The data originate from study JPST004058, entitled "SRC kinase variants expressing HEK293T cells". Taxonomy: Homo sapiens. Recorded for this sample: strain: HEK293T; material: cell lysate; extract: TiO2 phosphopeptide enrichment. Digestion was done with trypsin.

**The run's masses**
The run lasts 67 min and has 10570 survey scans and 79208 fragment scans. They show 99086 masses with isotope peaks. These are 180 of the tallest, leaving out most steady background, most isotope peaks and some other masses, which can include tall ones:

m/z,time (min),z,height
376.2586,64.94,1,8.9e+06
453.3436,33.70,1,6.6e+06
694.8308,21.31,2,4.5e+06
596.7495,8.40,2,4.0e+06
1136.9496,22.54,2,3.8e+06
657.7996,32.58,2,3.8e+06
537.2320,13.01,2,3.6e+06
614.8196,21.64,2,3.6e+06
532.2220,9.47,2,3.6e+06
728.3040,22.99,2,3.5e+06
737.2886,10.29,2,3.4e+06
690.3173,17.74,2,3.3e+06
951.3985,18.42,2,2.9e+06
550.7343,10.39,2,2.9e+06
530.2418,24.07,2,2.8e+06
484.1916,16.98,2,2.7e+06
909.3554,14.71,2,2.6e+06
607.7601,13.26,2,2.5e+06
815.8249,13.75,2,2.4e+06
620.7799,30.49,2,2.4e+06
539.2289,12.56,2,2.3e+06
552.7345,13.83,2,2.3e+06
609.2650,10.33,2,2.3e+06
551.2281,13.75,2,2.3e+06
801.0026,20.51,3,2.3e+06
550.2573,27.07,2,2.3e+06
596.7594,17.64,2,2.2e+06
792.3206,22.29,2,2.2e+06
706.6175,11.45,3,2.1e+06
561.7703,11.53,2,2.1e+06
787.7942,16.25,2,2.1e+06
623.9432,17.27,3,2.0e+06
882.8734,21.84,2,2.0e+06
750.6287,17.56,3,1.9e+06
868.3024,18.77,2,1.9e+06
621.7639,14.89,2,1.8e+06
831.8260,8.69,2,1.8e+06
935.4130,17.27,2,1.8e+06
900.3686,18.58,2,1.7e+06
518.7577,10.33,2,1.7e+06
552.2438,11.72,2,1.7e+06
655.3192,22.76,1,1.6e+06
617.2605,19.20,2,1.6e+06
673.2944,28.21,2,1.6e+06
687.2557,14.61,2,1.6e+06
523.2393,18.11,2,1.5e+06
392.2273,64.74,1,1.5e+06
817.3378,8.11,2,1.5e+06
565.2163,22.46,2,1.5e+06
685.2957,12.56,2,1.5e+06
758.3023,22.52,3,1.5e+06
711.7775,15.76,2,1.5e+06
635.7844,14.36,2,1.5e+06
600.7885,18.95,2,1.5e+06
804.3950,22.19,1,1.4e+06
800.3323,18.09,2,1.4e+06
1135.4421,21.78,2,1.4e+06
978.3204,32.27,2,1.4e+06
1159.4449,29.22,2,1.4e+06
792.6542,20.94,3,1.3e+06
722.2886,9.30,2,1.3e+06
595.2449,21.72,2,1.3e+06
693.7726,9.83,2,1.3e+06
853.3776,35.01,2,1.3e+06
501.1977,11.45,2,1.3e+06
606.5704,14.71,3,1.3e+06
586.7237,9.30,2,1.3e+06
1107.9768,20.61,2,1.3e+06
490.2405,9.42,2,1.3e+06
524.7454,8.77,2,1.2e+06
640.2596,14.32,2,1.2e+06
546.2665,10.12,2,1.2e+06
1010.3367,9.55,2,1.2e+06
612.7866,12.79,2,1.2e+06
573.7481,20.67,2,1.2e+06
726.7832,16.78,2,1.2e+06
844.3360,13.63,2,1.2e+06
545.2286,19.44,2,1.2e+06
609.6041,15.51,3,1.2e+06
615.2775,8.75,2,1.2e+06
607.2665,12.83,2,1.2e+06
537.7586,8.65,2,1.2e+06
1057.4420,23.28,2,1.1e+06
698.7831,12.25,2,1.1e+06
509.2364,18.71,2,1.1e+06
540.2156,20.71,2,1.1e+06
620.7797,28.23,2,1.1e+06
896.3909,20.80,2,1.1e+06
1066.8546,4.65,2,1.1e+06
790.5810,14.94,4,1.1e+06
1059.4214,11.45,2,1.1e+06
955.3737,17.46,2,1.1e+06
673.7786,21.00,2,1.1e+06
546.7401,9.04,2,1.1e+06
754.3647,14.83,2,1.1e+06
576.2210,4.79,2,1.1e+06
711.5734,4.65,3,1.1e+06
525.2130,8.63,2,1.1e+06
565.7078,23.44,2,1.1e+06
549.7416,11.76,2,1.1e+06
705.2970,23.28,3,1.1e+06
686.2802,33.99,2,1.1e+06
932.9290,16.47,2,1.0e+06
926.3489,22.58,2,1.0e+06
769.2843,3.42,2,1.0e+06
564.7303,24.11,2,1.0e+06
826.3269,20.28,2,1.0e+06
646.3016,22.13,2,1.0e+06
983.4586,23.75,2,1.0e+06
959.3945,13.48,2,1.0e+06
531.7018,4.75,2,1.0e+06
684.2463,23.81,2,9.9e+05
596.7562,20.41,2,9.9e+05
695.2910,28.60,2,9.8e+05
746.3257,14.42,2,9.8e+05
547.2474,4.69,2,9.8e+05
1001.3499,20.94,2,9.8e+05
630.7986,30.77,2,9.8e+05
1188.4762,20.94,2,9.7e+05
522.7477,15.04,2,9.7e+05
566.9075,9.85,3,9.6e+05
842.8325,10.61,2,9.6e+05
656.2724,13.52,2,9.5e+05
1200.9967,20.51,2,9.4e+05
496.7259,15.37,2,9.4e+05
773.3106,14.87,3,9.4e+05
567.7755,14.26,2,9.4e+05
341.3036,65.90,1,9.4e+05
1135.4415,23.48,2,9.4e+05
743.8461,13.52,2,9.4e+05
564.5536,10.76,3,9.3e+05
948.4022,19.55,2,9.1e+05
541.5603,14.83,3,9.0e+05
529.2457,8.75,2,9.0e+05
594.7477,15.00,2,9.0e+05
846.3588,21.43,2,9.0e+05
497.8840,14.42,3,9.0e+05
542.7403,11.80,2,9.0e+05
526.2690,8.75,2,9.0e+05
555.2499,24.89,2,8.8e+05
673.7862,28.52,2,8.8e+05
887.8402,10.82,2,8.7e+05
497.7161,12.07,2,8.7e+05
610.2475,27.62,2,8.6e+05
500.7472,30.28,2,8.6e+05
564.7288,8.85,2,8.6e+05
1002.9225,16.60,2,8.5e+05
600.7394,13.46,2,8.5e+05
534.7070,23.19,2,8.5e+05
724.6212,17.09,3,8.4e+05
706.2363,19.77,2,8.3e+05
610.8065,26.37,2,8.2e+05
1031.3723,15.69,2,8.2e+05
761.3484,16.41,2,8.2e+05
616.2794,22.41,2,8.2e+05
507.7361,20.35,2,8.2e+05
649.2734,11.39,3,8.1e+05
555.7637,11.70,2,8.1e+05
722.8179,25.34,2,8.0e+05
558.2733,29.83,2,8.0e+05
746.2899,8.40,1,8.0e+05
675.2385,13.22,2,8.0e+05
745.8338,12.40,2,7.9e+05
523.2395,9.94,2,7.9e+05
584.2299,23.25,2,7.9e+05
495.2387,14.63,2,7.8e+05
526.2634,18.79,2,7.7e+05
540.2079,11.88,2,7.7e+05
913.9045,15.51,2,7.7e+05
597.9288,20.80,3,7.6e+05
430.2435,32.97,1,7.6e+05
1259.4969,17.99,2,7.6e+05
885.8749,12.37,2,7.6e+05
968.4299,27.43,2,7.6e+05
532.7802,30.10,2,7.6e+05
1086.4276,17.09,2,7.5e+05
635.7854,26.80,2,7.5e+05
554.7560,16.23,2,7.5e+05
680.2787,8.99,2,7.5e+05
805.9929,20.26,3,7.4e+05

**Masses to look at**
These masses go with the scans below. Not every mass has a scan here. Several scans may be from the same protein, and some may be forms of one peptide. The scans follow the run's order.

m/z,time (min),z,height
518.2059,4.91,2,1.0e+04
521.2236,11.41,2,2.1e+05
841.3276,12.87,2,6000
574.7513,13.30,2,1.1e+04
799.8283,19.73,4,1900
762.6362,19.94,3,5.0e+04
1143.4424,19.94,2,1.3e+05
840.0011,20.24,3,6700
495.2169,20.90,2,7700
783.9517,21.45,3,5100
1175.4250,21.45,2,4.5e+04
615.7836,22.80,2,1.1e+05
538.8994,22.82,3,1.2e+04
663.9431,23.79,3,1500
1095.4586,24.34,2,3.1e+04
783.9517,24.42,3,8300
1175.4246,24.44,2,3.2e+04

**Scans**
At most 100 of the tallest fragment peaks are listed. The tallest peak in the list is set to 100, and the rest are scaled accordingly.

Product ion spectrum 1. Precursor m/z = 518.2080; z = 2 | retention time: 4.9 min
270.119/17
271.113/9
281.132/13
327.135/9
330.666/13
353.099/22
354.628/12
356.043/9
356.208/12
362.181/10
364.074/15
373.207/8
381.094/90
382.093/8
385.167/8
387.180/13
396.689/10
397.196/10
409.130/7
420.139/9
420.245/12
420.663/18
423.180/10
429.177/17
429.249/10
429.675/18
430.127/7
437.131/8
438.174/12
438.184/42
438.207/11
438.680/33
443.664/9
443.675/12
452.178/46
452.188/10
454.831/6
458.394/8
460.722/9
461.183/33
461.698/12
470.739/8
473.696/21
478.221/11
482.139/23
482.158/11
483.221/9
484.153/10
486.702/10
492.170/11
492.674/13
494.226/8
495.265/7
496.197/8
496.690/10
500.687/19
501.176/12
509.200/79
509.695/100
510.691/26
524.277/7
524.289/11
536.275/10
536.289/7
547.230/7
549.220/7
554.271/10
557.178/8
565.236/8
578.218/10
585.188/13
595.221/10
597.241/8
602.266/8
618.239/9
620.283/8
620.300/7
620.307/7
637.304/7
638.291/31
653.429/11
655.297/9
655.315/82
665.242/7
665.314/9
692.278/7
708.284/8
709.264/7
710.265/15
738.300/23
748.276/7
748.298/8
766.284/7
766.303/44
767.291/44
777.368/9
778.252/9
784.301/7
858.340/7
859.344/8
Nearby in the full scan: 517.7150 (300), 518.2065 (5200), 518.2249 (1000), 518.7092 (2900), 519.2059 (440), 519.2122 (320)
Likeliest peptide: Y(+79.97)HTINGHN, 99%
Source protein: Heterogeneous nuclear ribonucleoproteins A2/B1 (HNRNPA2B1, P22626) (or a close relative)
Peaks accounted for:
mz,ion
270.12,y2
327.14,y3
353.10,a2
381.09,b2
396.69,y7++
443.66,b7-NH3++
452.18,b7++
482.14,b3
509.20,precursor-H2O++
509.70,precursor-NH3++
554.27,y5
595.22,b4
637.30,y6-H2O
638.29,y6-NH3
655.32,y6
709.26,b5
748.28,b6-H2O
766.28,b6

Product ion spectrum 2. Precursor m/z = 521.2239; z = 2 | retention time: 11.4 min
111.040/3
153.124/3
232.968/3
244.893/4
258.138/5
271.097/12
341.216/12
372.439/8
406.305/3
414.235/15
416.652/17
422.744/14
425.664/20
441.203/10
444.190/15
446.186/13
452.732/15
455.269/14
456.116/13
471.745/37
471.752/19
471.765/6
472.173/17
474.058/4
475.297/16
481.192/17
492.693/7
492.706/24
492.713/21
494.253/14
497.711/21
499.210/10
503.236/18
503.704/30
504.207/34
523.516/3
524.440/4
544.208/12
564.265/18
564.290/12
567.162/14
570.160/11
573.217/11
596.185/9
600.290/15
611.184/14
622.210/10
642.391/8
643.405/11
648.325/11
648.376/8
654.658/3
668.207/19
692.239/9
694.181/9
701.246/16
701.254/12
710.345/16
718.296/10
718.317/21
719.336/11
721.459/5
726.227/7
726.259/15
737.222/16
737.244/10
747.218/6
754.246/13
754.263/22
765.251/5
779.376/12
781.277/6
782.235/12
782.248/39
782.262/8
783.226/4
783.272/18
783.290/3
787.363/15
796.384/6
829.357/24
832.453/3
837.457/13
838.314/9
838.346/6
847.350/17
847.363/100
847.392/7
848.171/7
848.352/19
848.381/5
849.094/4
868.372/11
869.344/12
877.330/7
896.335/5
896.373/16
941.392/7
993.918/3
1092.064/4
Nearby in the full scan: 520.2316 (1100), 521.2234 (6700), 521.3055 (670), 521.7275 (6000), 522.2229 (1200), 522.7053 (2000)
Likeliest peptide: GHEY(+79.97)TNIK, 99%
Source protein: Tyrosine-protein phosphatase non-receptor type 11 (PTPN11, Q06124)
Peaks accounted for:
mz,ion
492.71,y7++
567.16,b4
668.21,b5
718.32,y5
782.25,b6
829.36,y6-H2O
847.36,y6
877.33,b7-H2O

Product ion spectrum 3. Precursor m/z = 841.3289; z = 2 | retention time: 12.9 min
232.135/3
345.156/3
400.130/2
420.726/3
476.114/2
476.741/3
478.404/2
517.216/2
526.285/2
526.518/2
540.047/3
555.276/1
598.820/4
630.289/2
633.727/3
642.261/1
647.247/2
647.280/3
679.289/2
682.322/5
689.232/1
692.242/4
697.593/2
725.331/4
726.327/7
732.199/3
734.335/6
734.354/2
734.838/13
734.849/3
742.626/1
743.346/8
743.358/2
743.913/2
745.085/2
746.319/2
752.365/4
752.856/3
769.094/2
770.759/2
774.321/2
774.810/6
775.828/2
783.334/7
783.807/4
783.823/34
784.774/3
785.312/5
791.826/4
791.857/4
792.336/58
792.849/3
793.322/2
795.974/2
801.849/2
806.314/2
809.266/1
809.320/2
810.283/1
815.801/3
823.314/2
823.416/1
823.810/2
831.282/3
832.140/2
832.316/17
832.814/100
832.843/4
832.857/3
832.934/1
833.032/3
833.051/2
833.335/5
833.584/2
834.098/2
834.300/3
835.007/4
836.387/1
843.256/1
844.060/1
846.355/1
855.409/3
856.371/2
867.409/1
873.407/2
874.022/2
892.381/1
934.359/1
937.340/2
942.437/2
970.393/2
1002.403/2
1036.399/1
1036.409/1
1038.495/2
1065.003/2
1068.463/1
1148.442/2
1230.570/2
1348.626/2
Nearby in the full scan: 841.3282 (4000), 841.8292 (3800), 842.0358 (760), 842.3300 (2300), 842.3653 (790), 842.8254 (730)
Likeliest peptide: QEMQEVQS(+79.97)SRS(+79.97)GR, 40%; else QEMQEVQSS(+79.97)RS(+79.97)GR, 30%; else QEMQEVQS(+79.97)S(+79.97)RSGR, 25%
The doubt is over which residue is modified.
Source protein: Heterogeneous nuclear ribonucleoproteins A2/B1 (HNRNPA2B1, P22626)
Peaks accounted for, assuming the first:
mz,ion
517.22,b4
642.26,y5
647.25,y10++
792.34,precursor-H3PO4++
809.27,y6
832.32,precursor-H2O++
832.81,precursor-NH3++
937.34,y7
1036.40,y8

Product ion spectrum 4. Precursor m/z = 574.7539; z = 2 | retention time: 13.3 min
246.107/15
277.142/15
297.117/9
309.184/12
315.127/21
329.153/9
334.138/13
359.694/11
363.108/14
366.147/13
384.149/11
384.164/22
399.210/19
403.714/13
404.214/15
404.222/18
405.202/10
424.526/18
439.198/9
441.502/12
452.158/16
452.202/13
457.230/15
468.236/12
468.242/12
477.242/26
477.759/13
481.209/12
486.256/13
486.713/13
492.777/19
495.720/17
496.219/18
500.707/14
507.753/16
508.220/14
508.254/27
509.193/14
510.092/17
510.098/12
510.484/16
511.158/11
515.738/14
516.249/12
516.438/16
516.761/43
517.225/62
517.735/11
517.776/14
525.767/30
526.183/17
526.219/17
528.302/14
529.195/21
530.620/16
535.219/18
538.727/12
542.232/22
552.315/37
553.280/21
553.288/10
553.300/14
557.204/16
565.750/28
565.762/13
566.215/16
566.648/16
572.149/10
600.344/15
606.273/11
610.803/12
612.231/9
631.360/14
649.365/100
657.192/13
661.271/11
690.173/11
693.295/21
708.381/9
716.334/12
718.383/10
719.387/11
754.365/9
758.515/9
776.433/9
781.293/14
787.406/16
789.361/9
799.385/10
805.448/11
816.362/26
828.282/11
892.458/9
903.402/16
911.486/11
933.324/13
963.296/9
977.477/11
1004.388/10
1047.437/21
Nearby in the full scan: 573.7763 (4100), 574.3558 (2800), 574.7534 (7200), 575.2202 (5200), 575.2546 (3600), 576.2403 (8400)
Likeliest peptide: TGSSS(+79.97)PPGGPPK, 98%
Source protein: Paxillin (PXN, P49023)
Peaks accounted for:
mz,ion
246.11,b3
315.13,b4-H2O
359.69,y8-H3PO4++
452.20,y9++
486.71,y10-H2O++
495.72,y10++
496.22,y10++ M+1
525.77,precursor-H3PO4++
552.32,y6
565.75,precursor-H2O++
649.37,y7
718.38,y8-H3PO4
816.36,y8
892.46,y10-H3PO4
903.40,y9
1047.44,y11

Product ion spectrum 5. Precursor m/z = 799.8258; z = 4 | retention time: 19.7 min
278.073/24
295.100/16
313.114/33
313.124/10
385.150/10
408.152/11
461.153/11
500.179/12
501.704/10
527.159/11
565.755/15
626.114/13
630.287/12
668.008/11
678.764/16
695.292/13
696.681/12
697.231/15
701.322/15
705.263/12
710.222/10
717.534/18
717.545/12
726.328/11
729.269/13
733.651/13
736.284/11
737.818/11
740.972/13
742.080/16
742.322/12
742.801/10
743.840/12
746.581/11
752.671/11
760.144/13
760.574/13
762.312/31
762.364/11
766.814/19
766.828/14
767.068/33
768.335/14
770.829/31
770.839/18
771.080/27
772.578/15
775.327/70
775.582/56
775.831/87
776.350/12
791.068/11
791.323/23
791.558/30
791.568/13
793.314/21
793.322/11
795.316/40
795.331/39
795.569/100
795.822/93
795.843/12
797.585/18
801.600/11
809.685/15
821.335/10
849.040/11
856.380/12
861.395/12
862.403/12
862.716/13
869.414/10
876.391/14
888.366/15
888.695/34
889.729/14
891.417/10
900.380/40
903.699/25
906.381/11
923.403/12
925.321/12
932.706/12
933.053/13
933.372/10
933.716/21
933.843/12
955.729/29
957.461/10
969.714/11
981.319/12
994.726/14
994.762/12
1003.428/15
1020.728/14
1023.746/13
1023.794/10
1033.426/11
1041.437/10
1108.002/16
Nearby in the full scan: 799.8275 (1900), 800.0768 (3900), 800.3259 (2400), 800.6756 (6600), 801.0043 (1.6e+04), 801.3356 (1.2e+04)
Likeliest peptide: QSNAS(+79.97)SDVEVEEKETS(+79.97)VSKEDTDHEEK, 25%; else QSNASS(+79.97)DVEVEEKETS(+79.97)VSKEDTDHEEK, 15%; else QSNAS(+79.97)SDVEVEEKET(+79.97)SVSKEDTDHEEK, 15%; else QSNAS(+79.97)SDVEVEEKETSVS(+79.97)KEDTDHEEK, 10%
The doubt is over which residue is modified.
Source protein: PC4 and SFRS1-interacting protein (PSIP1, O75475), if the peptide is right
Peaks accounted for, assuming the first:
mz,ion
313.11,b3-NH3
461.15,internal-EDTD
501.70,y8++
565.76,y9++
717.55,y24++++
733.65,y18+++
743.84,y13-H3PO4++
795.32,precursor-H2O++++
795.57,precursor-NH3++++
795.82,precursor-NH3++++ M+1
809.69,y20+++
900.38,b9-H3PO4
932.71,y23+++
981.32,b9-NH3
1041.44,y17-H2O++

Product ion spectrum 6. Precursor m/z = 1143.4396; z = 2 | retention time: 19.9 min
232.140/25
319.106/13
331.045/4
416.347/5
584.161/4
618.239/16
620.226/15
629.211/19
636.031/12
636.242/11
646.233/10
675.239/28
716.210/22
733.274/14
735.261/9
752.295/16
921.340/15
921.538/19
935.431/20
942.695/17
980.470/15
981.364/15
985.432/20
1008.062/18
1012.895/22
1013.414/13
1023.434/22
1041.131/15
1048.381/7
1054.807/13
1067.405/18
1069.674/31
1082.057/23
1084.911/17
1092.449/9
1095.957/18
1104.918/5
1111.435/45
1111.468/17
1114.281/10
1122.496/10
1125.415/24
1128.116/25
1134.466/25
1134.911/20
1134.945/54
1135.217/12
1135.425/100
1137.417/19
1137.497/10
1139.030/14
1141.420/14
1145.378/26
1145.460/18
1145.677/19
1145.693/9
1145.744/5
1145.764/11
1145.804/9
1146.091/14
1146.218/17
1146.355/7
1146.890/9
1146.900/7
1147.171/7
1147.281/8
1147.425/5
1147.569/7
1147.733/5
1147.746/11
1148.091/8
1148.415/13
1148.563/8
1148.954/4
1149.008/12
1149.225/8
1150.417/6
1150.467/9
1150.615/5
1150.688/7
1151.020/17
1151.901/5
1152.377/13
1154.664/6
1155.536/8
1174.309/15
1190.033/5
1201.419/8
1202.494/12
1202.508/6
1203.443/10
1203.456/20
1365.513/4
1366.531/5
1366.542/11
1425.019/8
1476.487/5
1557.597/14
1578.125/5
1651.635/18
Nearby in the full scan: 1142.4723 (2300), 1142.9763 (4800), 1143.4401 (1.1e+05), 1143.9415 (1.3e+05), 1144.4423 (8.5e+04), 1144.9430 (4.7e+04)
Likeliest peptide: NM(+15.99)GGPYGGGNYGPGGSGGSGGY(+79.97)GGR, 85%
Source protein: Heterogeneous nuclear ribonucleoproteins A2/B1 (HNRNPA2B1, P22626)
Peaks accounted for:
mz,ion
232.14,y2
319.11,b3
618.24,b6-H2O
629.21,y6-NH3
636.24,b6
646.23,y6
1012.90,y23++
1048.38,y12
1111.44,precursor-CH4SO++
1134.91,precursor-NH3++
1365.51,y15

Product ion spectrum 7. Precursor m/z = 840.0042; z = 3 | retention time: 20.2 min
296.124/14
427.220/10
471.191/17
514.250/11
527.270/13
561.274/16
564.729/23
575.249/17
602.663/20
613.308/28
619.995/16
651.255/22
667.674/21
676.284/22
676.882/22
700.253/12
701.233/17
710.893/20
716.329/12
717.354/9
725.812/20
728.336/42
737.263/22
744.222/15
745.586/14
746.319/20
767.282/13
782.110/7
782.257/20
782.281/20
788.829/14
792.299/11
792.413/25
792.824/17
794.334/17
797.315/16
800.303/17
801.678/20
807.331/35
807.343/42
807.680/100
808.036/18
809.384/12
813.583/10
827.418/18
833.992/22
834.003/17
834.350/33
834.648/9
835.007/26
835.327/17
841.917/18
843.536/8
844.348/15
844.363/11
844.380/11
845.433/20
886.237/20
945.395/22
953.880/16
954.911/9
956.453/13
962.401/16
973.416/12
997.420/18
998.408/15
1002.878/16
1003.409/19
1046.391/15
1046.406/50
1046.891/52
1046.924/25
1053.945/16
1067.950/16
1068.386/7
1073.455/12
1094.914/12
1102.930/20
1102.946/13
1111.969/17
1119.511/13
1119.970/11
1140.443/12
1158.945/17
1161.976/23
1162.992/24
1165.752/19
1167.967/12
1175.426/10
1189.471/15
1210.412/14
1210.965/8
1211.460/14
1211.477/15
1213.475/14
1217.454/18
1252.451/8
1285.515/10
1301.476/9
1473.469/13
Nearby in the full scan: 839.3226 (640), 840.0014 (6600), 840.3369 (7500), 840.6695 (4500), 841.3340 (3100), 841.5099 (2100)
Likeliest peptide: PSEISDSQGS(+79.97)DSEYEVDSNHQK, 70%; else PSEISDSQGSDS(+79.97)EYEVDSNHQK, 15%
The doubt is over which residue is modified.
Source protein: Protein sidekick-2 (SDK2, Q58EX2)
Peaks accounted for, assuming the first:
mz,ion
296.12,b3-H2O
427.22,b4
514.25,b5
613.31,y5
725.81,y12++
728.34,y6
788.83,y14-H3PO4++
800.30,y13-H2O++
807.34,precursor-H3PO4+++
807.68,precursor-H3PO4+++ M+1
809.38,y7-H2O
834.00,precursor-H2O+++
844.36,b8
953.88,y17-H3PO4++
956.45,y8
997.42,y18-H3PO4++
1002.88,y17++
1046.39,y18++
1053.95,y19-H3PO4++
1068.39,b10
1102.93,y19++
1119.51,y9
1158.95,y20-NH3++
1161.98,y21-H3PO4++
1210.97,y21++
1211.46,y21++ M+1
1211.48,y21++ M+1
1252.45,b12-H2O

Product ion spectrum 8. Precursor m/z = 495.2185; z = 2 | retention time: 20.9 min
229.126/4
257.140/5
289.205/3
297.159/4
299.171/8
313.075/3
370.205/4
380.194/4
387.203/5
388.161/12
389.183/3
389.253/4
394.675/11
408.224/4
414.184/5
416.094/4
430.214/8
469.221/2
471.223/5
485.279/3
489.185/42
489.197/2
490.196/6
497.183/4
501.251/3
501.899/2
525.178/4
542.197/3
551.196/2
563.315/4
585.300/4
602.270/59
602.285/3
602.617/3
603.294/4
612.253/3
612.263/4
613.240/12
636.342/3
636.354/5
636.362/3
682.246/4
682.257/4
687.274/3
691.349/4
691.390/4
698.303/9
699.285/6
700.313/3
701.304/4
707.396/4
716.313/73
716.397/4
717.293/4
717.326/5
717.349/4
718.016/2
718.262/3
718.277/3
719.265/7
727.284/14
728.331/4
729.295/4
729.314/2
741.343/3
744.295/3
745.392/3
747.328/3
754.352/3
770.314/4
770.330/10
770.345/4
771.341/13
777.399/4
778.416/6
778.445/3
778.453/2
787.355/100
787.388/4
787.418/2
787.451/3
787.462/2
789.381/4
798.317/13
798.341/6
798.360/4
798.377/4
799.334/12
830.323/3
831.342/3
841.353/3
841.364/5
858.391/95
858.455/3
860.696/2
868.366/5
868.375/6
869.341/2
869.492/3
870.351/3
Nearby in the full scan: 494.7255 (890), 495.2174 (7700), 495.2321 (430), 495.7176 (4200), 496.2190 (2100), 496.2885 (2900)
Likeliest peptide: MAANLY(+79.97)AR, 99%
Source protein: Coatomer subunit beta (COPB1, P53618)
Peaks accounted for:
mz,ion
229.13,y2-NH3
299.17,internal-ANL
388.16,b4
489.19,y3
501.25,b5
602.27,y4
699.29,y5-NH3
716.31,y5
770.33,y6-NH3
787.36,y6
841.36,y7-NH3
858.39,y7

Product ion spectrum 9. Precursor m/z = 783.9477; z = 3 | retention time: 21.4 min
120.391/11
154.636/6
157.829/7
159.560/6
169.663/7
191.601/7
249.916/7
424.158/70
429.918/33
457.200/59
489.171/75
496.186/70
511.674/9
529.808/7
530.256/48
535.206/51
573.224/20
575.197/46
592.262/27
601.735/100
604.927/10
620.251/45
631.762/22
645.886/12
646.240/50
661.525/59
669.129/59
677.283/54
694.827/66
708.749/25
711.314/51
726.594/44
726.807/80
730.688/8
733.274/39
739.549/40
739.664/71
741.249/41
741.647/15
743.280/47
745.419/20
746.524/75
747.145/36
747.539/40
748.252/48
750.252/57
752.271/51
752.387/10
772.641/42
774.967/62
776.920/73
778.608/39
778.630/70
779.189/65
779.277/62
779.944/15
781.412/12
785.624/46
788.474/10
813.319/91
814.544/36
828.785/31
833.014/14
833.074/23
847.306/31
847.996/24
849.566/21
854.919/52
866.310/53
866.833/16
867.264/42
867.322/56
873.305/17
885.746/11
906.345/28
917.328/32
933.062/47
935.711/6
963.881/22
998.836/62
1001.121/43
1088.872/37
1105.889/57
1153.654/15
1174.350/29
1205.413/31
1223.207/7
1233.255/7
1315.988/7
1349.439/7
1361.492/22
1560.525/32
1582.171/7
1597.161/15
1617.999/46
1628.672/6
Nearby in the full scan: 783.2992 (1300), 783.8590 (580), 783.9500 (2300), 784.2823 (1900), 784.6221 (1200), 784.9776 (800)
Likeliest peptide: NMGGPYGGGNY(+79.97)GPGGSGGSGGY(+79.97)GGR, 50%; else NMGGPY(+79.97)GGGNYGPGGSGGSGGY(+79.97)GGR, 40%
The doubt is over which residue is modified.
Source protein: Heterogeneous nuclear ribonucleoproteins A2/B1 (HNRNPA2B1, P22626)
Peaks accounted for, assuming the first:
mz,ion
424.16,y9++
496.19,y11++
573.22,y13++
601.74,y14++
620.25,b6
646.24,y6
677.28,b7
733.27,y7
828.79,y18-NH3++
847.31,y9
917.33,y10-NH3
1205.41,b12

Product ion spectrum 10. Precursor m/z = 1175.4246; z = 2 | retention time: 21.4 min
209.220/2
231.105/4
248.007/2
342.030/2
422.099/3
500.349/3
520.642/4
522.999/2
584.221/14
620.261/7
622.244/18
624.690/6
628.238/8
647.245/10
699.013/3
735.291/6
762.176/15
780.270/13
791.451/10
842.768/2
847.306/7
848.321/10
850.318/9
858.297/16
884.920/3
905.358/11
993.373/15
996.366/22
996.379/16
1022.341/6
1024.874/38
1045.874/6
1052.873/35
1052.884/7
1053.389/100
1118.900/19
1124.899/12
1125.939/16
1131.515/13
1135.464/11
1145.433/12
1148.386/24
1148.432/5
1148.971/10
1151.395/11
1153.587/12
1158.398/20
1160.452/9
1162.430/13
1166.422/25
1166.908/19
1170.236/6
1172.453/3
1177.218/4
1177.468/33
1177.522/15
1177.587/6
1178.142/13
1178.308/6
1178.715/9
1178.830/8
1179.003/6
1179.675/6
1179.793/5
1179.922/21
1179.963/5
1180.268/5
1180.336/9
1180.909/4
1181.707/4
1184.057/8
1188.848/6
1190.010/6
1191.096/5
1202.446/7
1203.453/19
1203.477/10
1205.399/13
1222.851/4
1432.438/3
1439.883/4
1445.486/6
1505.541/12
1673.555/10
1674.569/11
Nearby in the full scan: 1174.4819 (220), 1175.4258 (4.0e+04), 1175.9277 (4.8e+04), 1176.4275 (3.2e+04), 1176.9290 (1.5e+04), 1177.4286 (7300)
Likeliest peptide: NMGGPYGGGNY(+79.97)GPGGSGGSGGY(+79.97)GGR, 80%; else NMGGPYGGGNY(+79.97)GPGGSGGS(+79.97)GGYGGR, 10%
The doubt is over which residue is modified.
Source protein: Heterogeneous nuclear ribonucleoproteins A2/B1 (HNRNPA2B1, P22626)
Peaks accounted for, assuming the first:
mz,ion
620.26,b6
780.27,y16++
847.31,y9
905.36,b10
1052.88,y23++
1145.43,y13
1148.39,b11
1166.42,precursor-H2O++
1166.91,precursor-NH3++
1202.45,y14
1205.40,b12
1445.49,y15
1673.56,y18
1674.57,y18 M+1

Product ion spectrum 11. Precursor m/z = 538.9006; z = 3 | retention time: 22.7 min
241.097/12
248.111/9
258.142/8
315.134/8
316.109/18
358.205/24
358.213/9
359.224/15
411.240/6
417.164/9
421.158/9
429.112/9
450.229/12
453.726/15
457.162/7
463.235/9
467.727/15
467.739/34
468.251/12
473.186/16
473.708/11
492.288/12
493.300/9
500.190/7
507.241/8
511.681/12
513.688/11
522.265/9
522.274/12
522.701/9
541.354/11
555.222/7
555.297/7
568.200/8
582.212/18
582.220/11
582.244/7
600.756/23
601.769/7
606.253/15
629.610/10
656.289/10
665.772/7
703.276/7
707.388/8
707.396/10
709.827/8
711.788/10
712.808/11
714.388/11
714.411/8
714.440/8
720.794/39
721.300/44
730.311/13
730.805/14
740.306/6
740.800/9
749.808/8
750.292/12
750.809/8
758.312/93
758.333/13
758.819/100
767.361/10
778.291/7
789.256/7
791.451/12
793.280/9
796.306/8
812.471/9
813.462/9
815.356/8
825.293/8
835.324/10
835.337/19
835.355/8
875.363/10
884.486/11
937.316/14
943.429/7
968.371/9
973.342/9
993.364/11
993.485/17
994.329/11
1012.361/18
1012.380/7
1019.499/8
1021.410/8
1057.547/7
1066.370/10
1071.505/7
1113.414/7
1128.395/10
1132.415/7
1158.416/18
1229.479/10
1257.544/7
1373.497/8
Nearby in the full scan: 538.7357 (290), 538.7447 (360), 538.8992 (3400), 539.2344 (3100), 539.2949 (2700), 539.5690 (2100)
Likeliest peptide: VGEEEHVY(+79.97)SFPNK, 85%; else VGEEEHVYS(+79.97)FPNK, 5%
The doubt is over which residue is modified.
Source protein: Paxillin (PXN, P49023)
Peaks accounted for, assuming the first:
mz,ion
258.14,a3
358.21,y3
600.76,y9++
720.79,y11-H2O++
721.30,y11-NH3++
749.81,y12-NH3++
758.31,y12++
758.82,y12++ M+1
835.34,y6

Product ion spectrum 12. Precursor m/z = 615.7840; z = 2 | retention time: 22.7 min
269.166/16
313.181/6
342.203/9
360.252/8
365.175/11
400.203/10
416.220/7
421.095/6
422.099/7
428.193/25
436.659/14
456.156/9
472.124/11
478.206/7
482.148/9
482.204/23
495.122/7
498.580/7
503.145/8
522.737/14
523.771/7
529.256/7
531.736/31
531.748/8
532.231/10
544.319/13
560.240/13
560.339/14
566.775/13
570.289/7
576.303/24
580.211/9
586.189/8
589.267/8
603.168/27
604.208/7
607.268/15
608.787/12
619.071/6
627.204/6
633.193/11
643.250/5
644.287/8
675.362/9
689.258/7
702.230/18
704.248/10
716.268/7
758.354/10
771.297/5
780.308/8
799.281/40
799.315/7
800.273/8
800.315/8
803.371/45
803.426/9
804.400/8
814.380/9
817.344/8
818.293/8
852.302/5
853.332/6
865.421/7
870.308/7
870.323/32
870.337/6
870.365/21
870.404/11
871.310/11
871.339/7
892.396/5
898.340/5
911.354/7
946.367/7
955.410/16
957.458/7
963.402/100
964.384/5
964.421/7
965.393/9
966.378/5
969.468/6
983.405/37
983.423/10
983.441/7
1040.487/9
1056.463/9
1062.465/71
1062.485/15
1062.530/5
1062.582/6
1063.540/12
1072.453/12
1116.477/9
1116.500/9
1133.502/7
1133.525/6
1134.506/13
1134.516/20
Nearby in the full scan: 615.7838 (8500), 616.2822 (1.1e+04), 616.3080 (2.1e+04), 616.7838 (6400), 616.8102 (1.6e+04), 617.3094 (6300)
Likeliest peptide: PAVC(+57.02)Y(+79.97)QAITK, 99%
Source protein: Cytokine-like nuclear factor N-PAC (GLYR1, Q49A26)
Peaks accounted for:
mz,ion
400.20,a4
428.19,b4
482.20,y7++
522.74,y8-H2O++
531.74,y8++
560.34,y5
607.27,precursor-NH3++
799.28,b6
803.37,y6
852.30,b7-H2O
870.32,b7
946.37,y7-NH3
955.41,a8
963.40,y7
965.39,b8-H2O
966.38,b8-NH3
983.41,b8
1062.47,y8
1116.48,y9-NH3
1133.50,y9

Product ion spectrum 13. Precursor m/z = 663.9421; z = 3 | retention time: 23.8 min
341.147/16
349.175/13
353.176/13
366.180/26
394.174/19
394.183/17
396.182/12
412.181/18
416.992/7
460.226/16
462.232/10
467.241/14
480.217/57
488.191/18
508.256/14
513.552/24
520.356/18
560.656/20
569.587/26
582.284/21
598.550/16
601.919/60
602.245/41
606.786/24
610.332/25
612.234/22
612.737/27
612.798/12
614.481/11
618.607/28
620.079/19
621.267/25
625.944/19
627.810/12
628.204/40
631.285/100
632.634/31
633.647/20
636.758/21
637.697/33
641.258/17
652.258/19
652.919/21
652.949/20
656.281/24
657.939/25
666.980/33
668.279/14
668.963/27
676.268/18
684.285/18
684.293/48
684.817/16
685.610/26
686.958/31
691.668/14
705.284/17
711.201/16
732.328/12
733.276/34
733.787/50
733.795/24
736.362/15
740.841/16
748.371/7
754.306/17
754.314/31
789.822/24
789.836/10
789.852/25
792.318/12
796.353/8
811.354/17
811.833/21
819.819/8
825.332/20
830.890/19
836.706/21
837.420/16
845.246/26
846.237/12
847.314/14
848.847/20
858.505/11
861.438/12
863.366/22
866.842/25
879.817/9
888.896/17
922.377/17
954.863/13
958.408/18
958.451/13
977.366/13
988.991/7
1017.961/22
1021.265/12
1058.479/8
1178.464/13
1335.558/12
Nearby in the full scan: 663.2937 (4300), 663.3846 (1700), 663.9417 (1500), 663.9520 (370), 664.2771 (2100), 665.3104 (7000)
Likeliest peptide: EGPGALGGEPS(+79.97)PPTHS(+79.97)PSR, 70%; else EGPGALGGEPS(+79.97)PPT(+79.97)HSPSR, 10%; else EGPGALGGEPS(+79.97)PPTHSPS(+79.97)R, 5%
The doubt is over which residue is modified.
Source protein: Protein KRBA1 (KRBA1, A5PL33), if the peptide is right
Peaks accounted for, assuming the first:
mz,ion
341.15,b4
394.17,b5-H2O
412.18,b5
582.28,b7
601.92,y17+++
631.29,precursor-H3PO4+++
657.94,precursor-H2O+++
676.27,y11++
684.29,y13-H3PO4++
733.28,y13++
740.84,y14-H3PO4++
789.82,y14++
825.33,y15++
922.38,y18-NH3++
958.41,y8

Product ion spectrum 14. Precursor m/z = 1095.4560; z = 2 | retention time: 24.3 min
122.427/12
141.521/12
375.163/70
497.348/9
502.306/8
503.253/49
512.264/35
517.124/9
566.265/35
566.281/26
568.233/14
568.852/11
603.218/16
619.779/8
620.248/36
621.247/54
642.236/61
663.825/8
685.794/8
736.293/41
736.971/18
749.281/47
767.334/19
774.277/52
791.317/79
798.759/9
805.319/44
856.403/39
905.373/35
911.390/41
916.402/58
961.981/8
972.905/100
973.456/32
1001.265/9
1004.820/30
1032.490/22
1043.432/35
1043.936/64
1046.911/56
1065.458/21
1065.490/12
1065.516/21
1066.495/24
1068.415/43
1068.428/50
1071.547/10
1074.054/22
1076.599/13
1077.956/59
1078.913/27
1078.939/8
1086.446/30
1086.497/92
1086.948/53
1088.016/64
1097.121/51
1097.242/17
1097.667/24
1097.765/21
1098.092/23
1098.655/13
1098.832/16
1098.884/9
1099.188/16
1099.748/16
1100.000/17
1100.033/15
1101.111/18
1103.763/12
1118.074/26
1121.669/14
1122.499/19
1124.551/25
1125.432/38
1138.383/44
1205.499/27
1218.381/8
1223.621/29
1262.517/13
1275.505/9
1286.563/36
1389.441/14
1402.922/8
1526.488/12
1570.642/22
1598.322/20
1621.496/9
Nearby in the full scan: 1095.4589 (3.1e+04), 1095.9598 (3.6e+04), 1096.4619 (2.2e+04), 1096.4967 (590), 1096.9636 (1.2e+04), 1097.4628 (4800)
Likeliest peptide: NMGGPYGGGNYGPGGSGGSGGYGGR, 90%
Source protein: Heterogeneous nuclear ribonucleoproteins A2/B1 (HNRNPA2B1, P22626)
Peaks accounted for:
mz,ion
375.16,internal-GGPY
566.27,y6
603.22,b6-NH3
620.25,b6
767.33,y9
774.28,b9-NH3
791.32,b9
905.37,b10
911.39,y11
972.91,y23++
1065.46,y13
1068.42,b11
1086.45,precursor-H2O++
1086.95,precursor-NH3++
1122.50,y14
1125.43,b12
1570.64,y19

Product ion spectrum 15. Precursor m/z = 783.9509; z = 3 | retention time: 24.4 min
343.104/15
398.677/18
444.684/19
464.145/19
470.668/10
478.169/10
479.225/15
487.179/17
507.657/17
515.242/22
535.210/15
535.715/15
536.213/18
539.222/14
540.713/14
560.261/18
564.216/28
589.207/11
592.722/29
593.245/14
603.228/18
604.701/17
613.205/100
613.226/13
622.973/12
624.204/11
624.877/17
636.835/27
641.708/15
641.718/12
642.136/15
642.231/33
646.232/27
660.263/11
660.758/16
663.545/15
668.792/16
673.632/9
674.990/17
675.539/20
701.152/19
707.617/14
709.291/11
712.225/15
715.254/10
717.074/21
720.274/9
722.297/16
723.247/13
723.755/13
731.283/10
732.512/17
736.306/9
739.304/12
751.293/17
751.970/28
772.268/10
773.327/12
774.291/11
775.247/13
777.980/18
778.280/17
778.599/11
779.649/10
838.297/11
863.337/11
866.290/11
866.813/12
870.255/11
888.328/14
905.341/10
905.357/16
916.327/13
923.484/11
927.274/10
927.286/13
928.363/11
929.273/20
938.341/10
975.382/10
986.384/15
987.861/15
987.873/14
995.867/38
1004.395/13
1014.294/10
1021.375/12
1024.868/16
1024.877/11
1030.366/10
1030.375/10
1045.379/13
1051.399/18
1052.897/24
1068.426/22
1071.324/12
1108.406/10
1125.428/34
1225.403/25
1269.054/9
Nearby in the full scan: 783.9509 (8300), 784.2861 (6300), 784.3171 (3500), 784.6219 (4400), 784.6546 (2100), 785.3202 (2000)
Compared with scan 14, this peptide measures about 159.93 Da heavier. The peaks in common include that scan's b10, b11 and b12. Shifted by that mass: that scan's y9 to 927.27, y11 to 1071.32, y13 to 1225.40.
Likeliest peptide: NMGGPYGGGNYGPGGSGGS(+79.97)GGY(+79.97)GGR, 99%
Source protein: Heterogeneous nuclear ribonucleoproteins A2/B1 (HNRNPA2B1, P22626)
Peaks accounted for:
mz,ion
343.10,b4-NH3
464.15,y9++
487.18,y11-H3PO4++
507.66,y10++
564.22,y13-H3PO4++
589.21,y5
592.72,y14-H3PO4++
603.23,b6-NH3
604.70,y13-NH3++
613.21,y13++
641.72,y14++
646.23,y6
715.25,y7-H3PO4
723.25,y15++
723.76,y15++ M+1
731.28,y16-H3PO4++
751.29,precursor-H3PO4+++
772.27,y8-H3PO4
774.29,b9-NH3
778.28,precursor-NH3+++
870.26,y8
888.33,b10-NH3
905.36,b10
916.33,y10-H3PO4
927.27,y9
938.34,y20-H2O++
975.38,y22-H3PO4++
995.87,y21++
1014.29,y10
1030.38,y12-H3PO4
1051.40,b11-NH3
1052.90,y23++
1068.43,b11
1071.32,y11
1108.41,b12-NH3
1125.43,b12
1225.40,y13

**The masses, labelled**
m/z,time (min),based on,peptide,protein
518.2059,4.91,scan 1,Y(+79.97)HTINGHN,HNRNPA2B1 (or a close relative)
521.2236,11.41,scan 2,GHEY(+79.97)TNIK,PTPN11
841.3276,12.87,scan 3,QEMQEVQS(+79.97)SRS(+79.97)GR (site uncertain),HNRNPA2B1
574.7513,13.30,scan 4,TGSSS(+79.97)PPGGPPK,PXN
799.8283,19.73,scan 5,QSNAS(+79.97)SDVEVEEKETS(+79.97)VSKEDTDHEEK (only a guess),"PSIP1, if the peptide is right"
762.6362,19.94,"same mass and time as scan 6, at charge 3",NM(+15.99)GGPYGGGNYGPGGSGGSGGY(+79.97)GGR,HNRNPA2B1
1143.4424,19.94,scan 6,NM(+15.99)GGPYGGGNYGPGGSGGSGGY(+79.97)GGR,HNRNPA2B1
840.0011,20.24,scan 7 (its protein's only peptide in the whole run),PSEISDSQGS(+79.97)DSEYEVDSNHQK (site uncertain),SDK2 (rests on one peptide)
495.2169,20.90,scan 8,MAANLY(+79.97)AR,COPB1
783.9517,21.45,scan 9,NMGGPYGGGNY(+79.97)GPGGSGGSGGY(+79.97)GGR (site uncertain),HNRNPA2B1
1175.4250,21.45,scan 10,NMGGPYGGGNY(+79.97)GPGGSGGSGGY(+79.97)GGR (site uncertain),HNRNPA2B1
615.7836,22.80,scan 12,PAVC(+57.02)Y(+79.97)QAITK,GLYR1
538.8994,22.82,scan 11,VGEEEHVY(+79.97)SFPNK (site uncertain),PXN
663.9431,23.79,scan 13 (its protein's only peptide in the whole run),EGPGALGGEPS(+79.97)PPTHS(+79.97)PSR (uncertain),"KRBA1, if the peptide is right (rests on one peptide)"
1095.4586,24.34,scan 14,NMGGPYGGGNYGPGGSGGSGGYGGR,HNRNPA2B1
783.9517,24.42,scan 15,NMGGPYGGGNYGPGGSGGS(+79.97)GGY(+79.97)GGR,HNRNPA2B1
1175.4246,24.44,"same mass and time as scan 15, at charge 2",NMGGPYGGGNYGPGGSGGS(+79.97)GGY(+79.97)GGR,HNRNPA2B1

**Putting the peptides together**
- Scans 1, 3, 6, 9, 10, 14 and 15: 3 peptides of Heterogeneous nuclear ribonucleoproteins A2/B1 (HNRNPA2B1, P22626). These scans cover residues 174-181, 191-203 and 326-350 of its 353 residues. 1 of the peptides could also come from a close relative.
- Scans 4 and 11: 2 peptides of Paxillin (PXN, P49023). These scans cover residues 111-123 and 318-329 of its 591 residues.